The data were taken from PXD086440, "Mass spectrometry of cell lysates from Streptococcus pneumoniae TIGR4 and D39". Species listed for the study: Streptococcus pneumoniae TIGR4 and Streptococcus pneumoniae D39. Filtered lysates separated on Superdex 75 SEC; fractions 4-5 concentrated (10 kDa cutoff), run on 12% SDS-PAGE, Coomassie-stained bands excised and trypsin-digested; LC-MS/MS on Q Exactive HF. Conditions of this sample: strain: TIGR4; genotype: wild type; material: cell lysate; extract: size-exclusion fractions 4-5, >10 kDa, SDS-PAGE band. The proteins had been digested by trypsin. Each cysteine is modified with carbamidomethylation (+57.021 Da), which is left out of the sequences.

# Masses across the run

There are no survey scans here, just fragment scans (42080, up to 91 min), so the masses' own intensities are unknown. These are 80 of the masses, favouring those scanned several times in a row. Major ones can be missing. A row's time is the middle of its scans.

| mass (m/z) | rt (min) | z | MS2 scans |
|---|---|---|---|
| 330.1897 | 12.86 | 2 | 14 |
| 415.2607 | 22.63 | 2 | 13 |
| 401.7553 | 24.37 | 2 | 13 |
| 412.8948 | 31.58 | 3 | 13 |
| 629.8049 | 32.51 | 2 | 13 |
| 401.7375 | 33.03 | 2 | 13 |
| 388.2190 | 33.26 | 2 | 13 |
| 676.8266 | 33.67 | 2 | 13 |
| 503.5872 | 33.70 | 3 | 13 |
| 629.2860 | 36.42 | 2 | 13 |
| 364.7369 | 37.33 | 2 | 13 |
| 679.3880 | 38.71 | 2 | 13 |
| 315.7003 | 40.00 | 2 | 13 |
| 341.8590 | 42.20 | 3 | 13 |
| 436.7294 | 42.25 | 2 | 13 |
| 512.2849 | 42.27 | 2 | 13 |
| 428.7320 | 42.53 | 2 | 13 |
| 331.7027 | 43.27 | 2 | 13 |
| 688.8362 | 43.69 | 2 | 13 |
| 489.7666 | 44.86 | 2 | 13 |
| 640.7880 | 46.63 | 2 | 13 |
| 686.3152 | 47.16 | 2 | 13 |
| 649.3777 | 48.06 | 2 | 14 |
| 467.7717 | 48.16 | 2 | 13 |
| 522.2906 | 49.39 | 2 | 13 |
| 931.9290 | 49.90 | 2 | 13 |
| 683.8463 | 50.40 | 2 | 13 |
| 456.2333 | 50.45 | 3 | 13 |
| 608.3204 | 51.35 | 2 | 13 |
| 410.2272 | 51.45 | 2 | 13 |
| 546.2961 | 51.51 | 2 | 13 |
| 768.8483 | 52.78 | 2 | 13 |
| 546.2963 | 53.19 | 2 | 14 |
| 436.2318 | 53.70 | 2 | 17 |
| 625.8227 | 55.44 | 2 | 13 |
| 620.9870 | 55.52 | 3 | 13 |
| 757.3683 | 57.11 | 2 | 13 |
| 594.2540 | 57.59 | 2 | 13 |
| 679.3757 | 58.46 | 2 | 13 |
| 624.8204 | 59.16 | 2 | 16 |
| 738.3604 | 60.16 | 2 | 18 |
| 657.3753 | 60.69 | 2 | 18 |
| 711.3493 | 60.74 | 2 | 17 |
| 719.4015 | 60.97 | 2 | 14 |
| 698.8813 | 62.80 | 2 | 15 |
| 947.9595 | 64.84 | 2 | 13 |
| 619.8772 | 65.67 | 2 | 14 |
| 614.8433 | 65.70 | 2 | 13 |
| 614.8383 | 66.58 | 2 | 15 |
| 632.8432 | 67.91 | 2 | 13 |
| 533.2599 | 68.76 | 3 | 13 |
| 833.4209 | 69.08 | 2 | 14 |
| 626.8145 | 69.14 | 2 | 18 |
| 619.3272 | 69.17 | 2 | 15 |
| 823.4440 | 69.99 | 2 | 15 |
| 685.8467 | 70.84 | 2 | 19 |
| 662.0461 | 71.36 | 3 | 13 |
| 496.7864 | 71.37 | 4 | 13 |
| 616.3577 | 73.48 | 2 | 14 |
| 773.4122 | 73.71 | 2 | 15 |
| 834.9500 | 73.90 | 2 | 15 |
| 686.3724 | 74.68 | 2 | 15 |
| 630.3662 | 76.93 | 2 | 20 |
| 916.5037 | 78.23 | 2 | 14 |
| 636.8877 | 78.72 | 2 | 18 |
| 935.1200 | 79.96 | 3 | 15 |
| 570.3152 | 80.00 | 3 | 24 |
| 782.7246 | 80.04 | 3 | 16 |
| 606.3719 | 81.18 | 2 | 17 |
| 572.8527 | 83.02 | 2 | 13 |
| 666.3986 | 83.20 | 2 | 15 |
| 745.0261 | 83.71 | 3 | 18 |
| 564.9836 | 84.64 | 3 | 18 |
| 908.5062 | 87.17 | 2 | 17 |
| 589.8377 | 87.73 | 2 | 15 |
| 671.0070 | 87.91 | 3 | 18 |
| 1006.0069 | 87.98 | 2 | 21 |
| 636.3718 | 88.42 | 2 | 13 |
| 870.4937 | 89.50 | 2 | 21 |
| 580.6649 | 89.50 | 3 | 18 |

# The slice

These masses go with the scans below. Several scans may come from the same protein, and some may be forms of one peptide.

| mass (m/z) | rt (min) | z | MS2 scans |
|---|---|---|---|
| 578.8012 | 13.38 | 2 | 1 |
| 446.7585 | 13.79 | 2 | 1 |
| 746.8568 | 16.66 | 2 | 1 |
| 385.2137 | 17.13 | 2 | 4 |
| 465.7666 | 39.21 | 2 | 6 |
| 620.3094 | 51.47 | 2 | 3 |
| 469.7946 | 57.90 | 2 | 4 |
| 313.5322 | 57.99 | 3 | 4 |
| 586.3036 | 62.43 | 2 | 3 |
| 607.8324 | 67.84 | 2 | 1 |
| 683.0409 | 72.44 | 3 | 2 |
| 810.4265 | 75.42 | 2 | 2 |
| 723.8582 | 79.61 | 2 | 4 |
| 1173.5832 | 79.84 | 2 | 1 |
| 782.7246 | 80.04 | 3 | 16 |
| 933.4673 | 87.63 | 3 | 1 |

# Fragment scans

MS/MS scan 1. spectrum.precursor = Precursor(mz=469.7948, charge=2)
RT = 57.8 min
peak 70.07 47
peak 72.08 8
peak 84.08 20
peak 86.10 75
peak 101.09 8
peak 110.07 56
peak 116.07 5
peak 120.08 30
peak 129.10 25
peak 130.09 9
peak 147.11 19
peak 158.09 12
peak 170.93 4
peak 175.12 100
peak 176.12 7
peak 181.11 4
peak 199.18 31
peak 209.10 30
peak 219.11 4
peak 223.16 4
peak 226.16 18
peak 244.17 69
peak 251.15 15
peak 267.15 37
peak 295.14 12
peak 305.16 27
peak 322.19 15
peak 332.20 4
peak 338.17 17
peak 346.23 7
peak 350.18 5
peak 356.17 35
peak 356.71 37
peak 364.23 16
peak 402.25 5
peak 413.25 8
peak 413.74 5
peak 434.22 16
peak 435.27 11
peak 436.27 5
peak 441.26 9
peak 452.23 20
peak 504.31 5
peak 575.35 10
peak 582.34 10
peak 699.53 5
Interpreted peaks:
86.10  immonium L/I
244.17  y2
110.07  immonium H
70.07  immonium P
356.71  y6 2+
356.17  HAF internal
199.18  a2
209.10  HA internal
120.08  immonium F
129.10  y1-H2O
84.08  immonium K-NH3
147.11  y1
226.16  y2-H2O
364.23  b3
322.19  LHA internal
251.15  LH internal
435.27  b4
582.34  b5
575.35  y5
130.09  y1-NH3
413.25  y7 2+
346.23  b3-H2O
504.31  y4
223.16  LH-CO internal
181.11  HA-CO internal
219.11  AF internal
Candidate: LLHAFLPK, firm
From: Glycerol uptake facilitator protein, putative (SPD_1320, A0A0H2ZLY2)

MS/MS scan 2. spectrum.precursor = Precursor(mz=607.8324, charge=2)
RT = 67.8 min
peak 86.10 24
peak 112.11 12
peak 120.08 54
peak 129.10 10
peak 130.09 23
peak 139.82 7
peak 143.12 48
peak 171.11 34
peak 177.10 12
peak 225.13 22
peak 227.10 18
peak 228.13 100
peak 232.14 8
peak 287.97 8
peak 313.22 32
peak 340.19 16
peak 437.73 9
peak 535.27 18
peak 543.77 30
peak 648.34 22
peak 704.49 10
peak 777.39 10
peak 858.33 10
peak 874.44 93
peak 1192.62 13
Interpreted peaks:
228.13  b3
874.44  y7
143.12  a2
171.11  b2
86.10  immonium L/I
648.34  y5
227.10  PE internal
535.27  y4
340.19  IPE internal
777.39  y6
437.73  y7 2+
Candidate: VAGIPEIISCR, firm
From: Diaminopimelate decarboxylase (lysA, A0A0H2ZPJ5)

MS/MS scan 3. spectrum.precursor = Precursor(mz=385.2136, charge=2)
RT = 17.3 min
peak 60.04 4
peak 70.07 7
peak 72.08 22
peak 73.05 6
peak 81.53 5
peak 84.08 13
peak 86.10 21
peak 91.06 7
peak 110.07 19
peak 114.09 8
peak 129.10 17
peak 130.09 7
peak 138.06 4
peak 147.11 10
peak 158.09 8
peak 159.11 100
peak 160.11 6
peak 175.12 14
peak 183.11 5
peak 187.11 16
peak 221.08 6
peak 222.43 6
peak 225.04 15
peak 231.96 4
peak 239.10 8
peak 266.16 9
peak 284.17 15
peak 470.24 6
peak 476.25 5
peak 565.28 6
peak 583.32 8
Interpreted peaks:
159.11  a2
72.08  immonium V
86.10  immonium L/I
110.07  immonium H
129.10  y1-H2O
187.11  b2
284.17  y2
84.08  immonium K-NH3
147.11  y1
266.16  y2-H2O
583.32  y5
130.09  y1-NH3
470.24  y4
60.04  a1
Candidate: SVLGEHK, good
From: Glycerol uptake facilitator protein, putative (SPD_1320, A0A0H2ZLY2)

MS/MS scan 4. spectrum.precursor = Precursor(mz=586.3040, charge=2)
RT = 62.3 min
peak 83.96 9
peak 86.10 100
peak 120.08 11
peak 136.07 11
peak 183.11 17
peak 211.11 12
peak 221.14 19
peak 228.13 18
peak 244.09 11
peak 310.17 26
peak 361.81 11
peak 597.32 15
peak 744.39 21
Interpreted peaks:
86.10  immonium L/I
310.17  y2
744.39  y6
228.13  b2
597.32  y5
211.11  b2-NH3
136.07  immonium Y
120.08  immonium F
Candidate: INEAFSSLYK, good
From: Amino acid ABC transporter, amino acid-binding protein (aatB, A0A0H2ZLG0)

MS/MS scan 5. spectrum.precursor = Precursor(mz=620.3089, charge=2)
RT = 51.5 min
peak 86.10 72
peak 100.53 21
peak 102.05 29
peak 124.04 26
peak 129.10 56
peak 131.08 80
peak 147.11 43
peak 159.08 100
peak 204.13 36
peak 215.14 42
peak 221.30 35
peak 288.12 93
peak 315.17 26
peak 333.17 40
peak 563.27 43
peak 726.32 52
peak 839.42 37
Interpreted peaks:
159.08  b2
288.12  b3
131.08  a2
86.10  immonium L/I
129.10  y1-H2O
726.32  y6
147.11  y1
563.27  y5
333.17  y3
839.42  y7
204.13  y2
102.05  immonium E
315.17  y3-H2O
Candidate: SAEILYTEEGK, firm
From: Diaminopimelate decarboxylase (lysA, A0A0H2ZPJ5)

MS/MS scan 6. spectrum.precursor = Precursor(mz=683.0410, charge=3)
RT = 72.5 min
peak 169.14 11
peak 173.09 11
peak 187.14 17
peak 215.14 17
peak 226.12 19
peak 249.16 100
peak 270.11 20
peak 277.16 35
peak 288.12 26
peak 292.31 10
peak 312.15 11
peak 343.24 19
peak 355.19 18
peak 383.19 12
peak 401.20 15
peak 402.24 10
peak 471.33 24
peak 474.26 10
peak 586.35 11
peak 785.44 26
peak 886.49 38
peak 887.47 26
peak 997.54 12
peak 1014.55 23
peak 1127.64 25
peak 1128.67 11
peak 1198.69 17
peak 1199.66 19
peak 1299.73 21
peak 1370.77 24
Interpreted peaks:
249.16  a2
886.49  y8
277.16  b2
288.12  ADT internal
785.44  y7
1127.64  y10
1370.77  y13
471.33  y4
1014.55  y9
1299.73  y12
270.11  ADT-H2O internal
343.24  y3
215.14  TI internal
187.14  TI-CO internal
1198.69  y11
401.20  ADTI internal
997.54  y9-NH3
173.09  AT internal
586.35  y5
Candidate: LYADTIATALQTAQDKPVK, firm
From: Membrane protein, putative (SPD_1867, A0A0H2ZPN2)

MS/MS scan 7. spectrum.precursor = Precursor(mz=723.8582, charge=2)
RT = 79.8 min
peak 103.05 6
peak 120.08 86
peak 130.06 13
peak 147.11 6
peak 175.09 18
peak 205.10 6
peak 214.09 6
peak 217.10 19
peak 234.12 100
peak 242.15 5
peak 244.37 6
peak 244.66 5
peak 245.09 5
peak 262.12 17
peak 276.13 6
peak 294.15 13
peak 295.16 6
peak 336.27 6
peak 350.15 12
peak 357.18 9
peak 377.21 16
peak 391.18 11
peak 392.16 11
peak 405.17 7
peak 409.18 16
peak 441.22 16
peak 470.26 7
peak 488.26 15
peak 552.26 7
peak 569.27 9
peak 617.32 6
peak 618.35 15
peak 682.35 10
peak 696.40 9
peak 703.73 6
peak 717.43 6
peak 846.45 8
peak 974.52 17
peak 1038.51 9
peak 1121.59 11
Interpreted peaks:
234.12  a2
120.08  immonium F
262.12  b2
441.22  y3
409.18  b3
294.15  y2
1121.59  y10-CH4SO
391.18  b3-H2O
392.16  b3-NH3
682.35  y5
357.18  GAEV internal
569.27  y4
1038.51  y9
470.26  EVLQ internal
405.17  FGAE internal
552.26  y4-NH3
276.13  QF internal
147.11  y1
717.43  y6-CH4SO
242.15  LQ internal
245.09  b2-NH3
Candidate: NFFGAEVLQFM(ox)K, good; else NFFGAEVLQYMK, speculative
More than one sequence is compatible with the scan.
From: Glycerol uptake facilitator protein, putative (SPD_1320, A0A0H2ZLY2)

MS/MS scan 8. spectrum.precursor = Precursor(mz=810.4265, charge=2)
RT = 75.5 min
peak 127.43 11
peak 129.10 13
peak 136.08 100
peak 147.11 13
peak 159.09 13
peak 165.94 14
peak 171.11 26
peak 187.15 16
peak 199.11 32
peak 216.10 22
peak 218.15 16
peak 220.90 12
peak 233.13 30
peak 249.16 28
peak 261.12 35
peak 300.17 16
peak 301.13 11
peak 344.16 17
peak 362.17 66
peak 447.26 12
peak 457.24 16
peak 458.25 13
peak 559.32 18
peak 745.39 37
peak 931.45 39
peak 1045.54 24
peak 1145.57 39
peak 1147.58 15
Interpreted peaks:
136.08  immonium Y
362.17  b3
1145.57  y10
931.45  y8
745.39  y6
261.12  PY internal
199.11  b2
233.13  PY-CO internal
171.11  a2
559.32  y5
344.16  b3-H2O
218.15  y2
457.24  b4-H2O
159.09  immonium W
129.10  y1-H2O
147.11  y1
301.13  WN internal
Candidate: TPYITIADWNQVAK, firm
From: Membrane protein, putative (SPD_1867, A0A0H2ZPN2)

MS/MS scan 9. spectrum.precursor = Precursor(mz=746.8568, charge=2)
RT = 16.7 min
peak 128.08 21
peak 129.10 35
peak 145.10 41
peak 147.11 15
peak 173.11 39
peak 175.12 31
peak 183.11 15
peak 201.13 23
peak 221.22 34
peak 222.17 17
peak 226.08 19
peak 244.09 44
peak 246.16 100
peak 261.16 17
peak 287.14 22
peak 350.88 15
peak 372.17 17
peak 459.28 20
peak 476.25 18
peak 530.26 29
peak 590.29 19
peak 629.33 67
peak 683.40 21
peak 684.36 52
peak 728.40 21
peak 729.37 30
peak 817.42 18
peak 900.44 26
Interpreted peaks:
145.10  a2
129.10  y1-H2O
530.26  y9-H2O 2+
287.14  b3
590.29  y5
476.25  y4
817.42  y7
261.16  y2
147.11  y1
Candidate: TANEIM(ox)LNNSQNK, firm
From: Membrane protein, putative (SPD_1867, A0A0H2ZPN2)

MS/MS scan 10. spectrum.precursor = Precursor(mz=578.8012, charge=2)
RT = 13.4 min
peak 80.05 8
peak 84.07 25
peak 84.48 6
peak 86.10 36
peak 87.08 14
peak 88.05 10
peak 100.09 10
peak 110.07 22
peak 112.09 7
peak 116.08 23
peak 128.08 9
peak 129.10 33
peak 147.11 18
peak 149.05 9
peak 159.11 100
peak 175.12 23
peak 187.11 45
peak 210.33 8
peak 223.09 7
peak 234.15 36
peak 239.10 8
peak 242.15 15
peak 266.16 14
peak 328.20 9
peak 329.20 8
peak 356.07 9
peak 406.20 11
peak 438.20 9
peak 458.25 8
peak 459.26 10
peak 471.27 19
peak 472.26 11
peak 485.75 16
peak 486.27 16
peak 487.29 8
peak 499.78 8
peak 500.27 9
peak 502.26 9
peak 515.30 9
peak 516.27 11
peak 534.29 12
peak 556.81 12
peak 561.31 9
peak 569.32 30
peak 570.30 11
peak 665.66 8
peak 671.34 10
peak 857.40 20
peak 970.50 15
Relative to scan 3, the neutral mass is about 387.18 Da heavier. Shared peaks include that scan's b2 and y1. Shifted by that mass: scan 3's y5 to 970.50 (y9 here).
Interpreted peaks:
159.11  a2
187.11  b2
86.10  immonium L/I
234.15  y2
129.10  y1-H2O
110.07  immonium H
147.11  y1
970.50  y9
266.16  HK internal
534.29  y5
406.20  y4
Candidate: SVLGEHKGDSK, firm
From: Glycerol uptake facilitator protein, putative (SPD_1320, A0A0H2ZLY2)

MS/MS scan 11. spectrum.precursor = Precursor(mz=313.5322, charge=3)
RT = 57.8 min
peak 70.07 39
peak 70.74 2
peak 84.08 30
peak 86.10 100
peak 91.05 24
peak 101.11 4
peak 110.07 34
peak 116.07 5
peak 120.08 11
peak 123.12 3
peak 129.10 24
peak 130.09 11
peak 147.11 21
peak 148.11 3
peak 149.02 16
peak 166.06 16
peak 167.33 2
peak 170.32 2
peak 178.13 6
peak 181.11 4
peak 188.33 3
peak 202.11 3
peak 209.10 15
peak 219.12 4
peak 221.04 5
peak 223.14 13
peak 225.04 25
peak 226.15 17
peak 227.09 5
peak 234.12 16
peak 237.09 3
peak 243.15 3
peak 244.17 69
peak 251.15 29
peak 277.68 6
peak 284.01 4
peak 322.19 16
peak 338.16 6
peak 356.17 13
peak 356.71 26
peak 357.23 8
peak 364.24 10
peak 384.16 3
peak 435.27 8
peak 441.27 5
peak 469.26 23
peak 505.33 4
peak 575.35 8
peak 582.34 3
The same neutral mass as scan 1, at another charge and at about the same time. The peaks in common include scan 1's b3, b4, b5, y1, y2, y5 and y6 2+.
Interpreted peaks:
86.10  immonium L/I
244.17  y2
70.07  immonium P
110.07  immonium H
84.08  immonium K-NH3
251.15  LH internal
356.71  y6 2+
129.10  y1-H2O
147.11  y1
226.15  y2-H2O
322.19  LHA internal
209.10  HA internal
356.17  HAF internal
130.09  y1-NH3
120.08  immonium F
364.24  b3
575.35  y5
435.27  b4
101.11  immonium K
181.11  HA-CO internal
582.34  b5
Candidate: LLHAFLPK, firm
From: Glycerol uptake facilitator protein, putative (SPD_1320, A0A0H2ZLY2)

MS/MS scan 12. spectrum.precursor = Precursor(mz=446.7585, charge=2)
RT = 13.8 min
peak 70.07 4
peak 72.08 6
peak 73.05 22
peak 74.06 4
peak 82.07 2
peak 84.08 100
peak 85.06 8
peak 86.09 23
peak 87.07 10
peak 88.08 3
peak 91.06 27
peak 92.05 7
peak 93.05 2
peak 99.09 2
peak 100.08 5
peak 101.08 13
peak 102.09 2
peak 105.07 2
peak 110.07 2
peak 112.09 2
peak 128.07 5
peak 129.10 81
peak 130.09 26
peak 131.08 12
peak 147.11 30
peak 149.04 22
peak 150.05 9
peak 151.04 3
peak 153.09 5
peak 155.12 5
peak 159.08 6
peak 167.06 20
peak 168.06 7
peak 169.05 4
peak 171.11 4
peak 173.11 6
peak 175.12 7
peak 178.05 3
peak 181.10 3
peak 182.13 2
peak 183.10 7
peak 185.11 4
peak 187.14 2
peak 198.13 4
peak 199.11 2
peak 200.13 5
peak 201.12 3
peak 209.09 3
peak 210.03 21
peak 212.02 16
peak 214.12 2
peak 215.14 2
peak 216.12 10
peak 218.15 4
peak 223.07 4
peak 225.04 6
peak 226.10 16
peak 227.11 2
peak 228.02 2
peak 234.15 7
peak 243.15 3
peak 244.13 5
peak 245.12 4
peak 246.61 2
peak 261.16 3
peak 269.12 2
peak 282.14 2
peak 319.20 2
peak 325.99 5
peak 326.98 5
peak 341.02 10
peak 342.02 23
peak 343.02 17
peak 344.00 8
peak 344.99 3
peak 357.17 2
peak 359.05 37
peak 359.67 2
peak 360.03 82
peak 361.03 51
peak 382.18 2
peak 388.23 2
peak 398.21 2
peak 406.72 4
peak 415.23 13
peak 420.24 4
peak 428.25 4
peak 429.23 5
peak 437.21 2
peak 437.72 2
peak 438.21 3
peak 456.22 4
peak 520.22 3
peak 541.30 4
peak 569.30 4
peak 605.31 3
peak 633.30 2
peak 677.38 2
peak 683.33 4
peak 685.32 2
Interpreted peaks:
84.08  immonium K-NH3
129.10  y1-H2O
147.11  y1
198.13  b2-H2O
420.24  y4
218.15  y2
201.12  y2-NH3
319.20  y3
199.11  b2-NH3
677.38  y7
Candidate: KSSGITTAK, good
From: Amino acid ABC transporter, amino acid-binding protein (aatB, A0A0H2ZLG0)

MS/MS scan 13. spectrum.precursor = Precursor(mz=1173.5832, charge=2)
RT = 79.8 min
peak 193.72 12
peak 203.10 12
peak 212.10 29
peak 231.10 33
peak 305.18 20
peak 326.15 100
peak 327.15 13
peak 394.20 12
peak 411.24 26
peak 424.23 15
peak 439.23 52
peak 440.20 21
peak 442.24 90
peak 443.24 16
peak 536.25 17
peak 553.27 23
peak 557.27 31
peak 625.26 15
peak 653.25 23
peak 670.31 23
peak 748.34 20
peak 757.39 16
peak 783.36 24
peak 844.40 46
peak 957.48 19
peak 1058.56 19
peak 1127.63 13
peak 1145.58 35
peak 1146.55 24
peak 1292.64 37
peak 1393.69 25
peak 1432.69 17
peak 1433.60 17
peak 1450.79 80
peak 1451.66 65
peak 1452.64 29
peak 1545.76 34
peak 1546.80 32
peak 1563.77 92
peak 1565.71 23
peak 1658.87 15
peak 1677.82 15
Interpreted peaks:
326.15  NPN internal
1563.77  y15
442.24  y4
439.23  PNNI internal
844.40  y8
1292.64  y12
1145.58  y11
231.10  b2
1546.80  y15-NH3
557.27  y5
212.10  NP internal
1393.69  y13
783.36  b7
653.25  b6-NH3
305.18  y3
957.48  y9
1058.56  y10
1432.69  y14-H2O
757.39  y7
424.23  y4-H2O
1658.87  y16-H2O
203.10  a2
Candidate: TENPNNILGTFSTISSIDHGTK, firm
From: Glycerol uptake facilitator protein, putative (SPD_1320, A0A0H2ZLY2)

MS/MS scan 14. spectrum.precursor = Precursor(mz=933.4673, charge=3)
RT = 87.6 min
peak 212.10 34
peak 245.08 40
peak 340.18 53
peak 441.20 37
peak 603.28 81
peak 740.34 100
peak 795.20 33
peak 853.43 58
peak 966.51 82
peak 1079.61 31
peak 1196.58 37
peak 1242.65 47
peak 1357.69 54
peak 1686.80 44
Interpreted peaks:
740.34  y6
966.51  y8
603.28  y5
853.43  y7
1357.69  y11
1242.65  y10
245.08  DE internal
441.20  b4-NH3
1196.58  b11-NH3
212.10  b2-H2O
1079.61  y9
Candidate: QTIDESPIEVTDLDYLLLHQANDR, good
From: Beta-ketoacyl-[acyl-carrier-protein] synthase III (fabH, Q04M58)

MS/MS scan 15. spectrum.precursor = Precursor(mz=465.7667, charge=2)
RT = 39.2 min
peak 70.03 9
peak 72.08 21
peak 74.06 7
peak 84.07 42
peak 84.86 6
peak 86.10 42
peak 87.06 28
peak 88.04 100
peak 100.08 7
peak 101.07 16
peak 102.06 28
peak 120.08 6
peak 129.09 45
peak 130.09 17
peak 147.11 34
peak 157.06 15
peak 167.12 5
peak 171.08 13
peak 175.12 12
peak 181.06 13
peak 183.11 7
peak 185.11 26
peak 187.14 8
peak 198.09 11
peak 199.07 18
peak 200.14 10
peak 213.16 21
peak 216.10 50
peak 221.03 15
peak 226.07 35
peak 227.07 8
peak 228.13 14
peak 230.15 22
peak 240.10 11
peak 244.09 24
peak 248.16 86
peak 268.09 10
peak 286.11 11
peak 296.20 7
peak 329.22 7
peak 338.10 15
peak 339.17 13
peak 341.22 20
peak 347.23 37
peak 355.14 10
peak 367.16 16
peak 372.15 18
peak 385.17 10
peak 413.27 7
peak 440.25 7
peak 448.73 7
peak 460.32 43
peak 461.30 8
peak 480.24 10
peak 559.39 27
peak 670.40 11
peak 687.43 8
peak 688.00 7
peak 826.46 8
Interpreted peaks:
248.16  y2
216.10  a2
460.32  y4
86.10  immonium L/I
347.23  y3
147.11  y1
87.06  a1
102.06  immonium E
559.39  y5
244.09  b2
230.15  y2-H2O
213.16  VL internal
72.08  immonium V
341.22  QVL internal
372.15  b3
130.09  y1-NH3
101.07  immonium Q
228.13  QV internal
200.14  QV-CO internal
227.07  b2-NH3
74.06  immonium T
329.22  y3-H2O
Candidate: NEQVLVTK, firm
From: Amino acid ABC transporter, amino acid-binding protein (aatB, A0A0H2ZLG0)

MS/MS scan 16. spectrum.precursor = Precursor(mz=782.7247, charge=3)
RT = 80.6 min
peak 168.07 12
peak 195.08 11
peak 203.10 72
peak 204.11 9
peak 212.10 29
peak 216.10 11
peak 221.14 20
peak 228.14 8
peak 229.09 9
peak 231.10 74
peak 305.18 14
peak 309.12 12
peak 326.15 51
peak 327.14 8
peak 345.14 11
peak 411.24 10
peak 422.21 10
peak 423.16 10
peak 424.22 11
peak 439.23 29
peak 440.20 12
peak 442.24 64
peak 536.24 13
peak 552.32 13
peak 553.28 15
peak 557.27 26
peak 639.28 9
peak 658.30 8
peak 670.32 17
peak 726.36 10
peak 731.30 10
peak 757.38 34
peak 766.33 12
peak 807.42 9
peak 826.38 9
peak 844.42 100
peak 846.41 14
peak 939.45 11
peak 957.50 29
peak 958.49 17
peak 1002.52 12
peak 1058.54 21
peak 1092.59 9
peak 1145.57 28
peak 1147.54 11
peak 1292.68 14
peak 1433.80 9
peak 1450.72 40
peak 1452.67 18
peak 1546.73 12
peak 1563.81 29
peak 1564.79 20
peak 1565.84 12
The same neutral mass as scan 13, in a different charge state. Recurring here: that scan's y3, y4, y5, y7, y8, y9, y10 and y11.
Interpreted peaks:
844.42  y8
231.10  b2
203.10  a2
442.24  y4
326.15  NPN internal
1450.72  y14
757.38  y7
212.10  NP internal
439.23  PNNI internal
1563.81  y15
957.50  y9
1145.57  y11
557.27  y5
1058.54  y10
305.18  y3
766.33  b7-NH3
345.14  b3
229.09  NN internal
228.14  NI internal
Candidate: TENPNNILGTFSTISSIDHGTK, firm
From: Glycerol uptake facilitator protein, putative (SPD_1320, A0A0H2ZLY2)

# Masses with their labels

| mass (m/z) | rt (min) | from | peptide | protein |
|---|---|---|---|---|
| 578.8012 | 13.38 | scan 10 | SVLGEHKGDSK | Glycerol uptake facilitator protein, putative (A0A0H2ZLY2) |
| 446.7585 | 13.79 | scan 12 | KSSGITTAK | aatB |
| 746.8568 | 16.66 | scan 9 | TANEIM(ox)LNNSQNK | Membrane protein, putative (A0A0H2ZPN2) |
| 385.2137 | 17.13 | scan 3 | SVLGEHK | Glycerol uptake facilitator protein, putative (A0A0H2ZLY2) |
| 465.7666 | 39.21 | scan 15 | NEQVLVTK | aatB |
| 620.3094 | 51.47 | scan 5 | SAEILYTEEGK | lysA |
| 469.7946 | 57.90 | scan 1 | LLHAFLPK | Glycerol uptake facilitator protein, putative (A0A0H2ZLY2) |
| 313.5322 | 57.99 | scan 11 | LLHAFLPK | Glycerol uptake facilitator protein, putative (A0A0H2ZLY2) |
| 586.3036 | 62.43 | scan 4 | INEAFSSLYK | aatB |
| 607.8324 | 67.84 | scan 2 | VAGIPEIISCR | lysA |
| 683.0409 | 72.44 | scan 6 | LYADTIATALQTAQDKPVK | Membrane protein, putative (A0A0H2ZPN2) |
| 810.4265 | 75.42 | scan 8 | TPYITIADWNQVAK | Membrane protein, putative (A0A0H2ZPN2) |
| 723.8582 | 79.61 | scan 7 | NFFGAEVLQFM(ox)K | Glycerol uptake facilitator protein, putative (A0A0H2ZLY2) |
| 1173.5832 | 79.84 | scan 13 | TENPNNILGTFSTISSIDHGTK | Glycerol uptake facilitator protein, putative (A0A0H2ZLY2) |
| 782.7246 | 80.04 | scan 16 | TENPNNILGTFSTISSIDHGTK | Glycerol uptake facilitator protein, putative (A0A0H2ZLY2) |
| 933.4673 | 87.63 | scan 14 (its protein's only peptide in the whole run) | QTIDESPIEVTDLDYLLLHQANDR | fabH (rests on one peptide) |

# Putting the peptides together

- Scans 1, 3, 7, 10, 11, 13 and 16: 5 peptides of Glycerol uptake facilitator protein, putative (SPD_1320, A0A0H2ZLY2). These scans cover residues 116-137, 168-179 and 244-262 of its 289 residues.
- Scans 2 and 5: 2 peptides of Diaminopimelate decarboxylase (lysA, A0A0H2ZPJ5). These scans cover residues 129-139 and 382-392 of its 416 residues.
- Scans 4, 12 and 15: 3 peptides of Amino acid ABC transporter, amino acid-binding protein (aatB, A0A0H2ZLG0). These scans cover residues 125-141 and 244-253 of its 278 residues.
- Scans 6, 8 and 9: 3 peptides of Membrane protein, putative (SPD_1867, A0A0H2ZPN2). These scans cover residues 466-478, 545-558 and 585-603 of its 605 residues.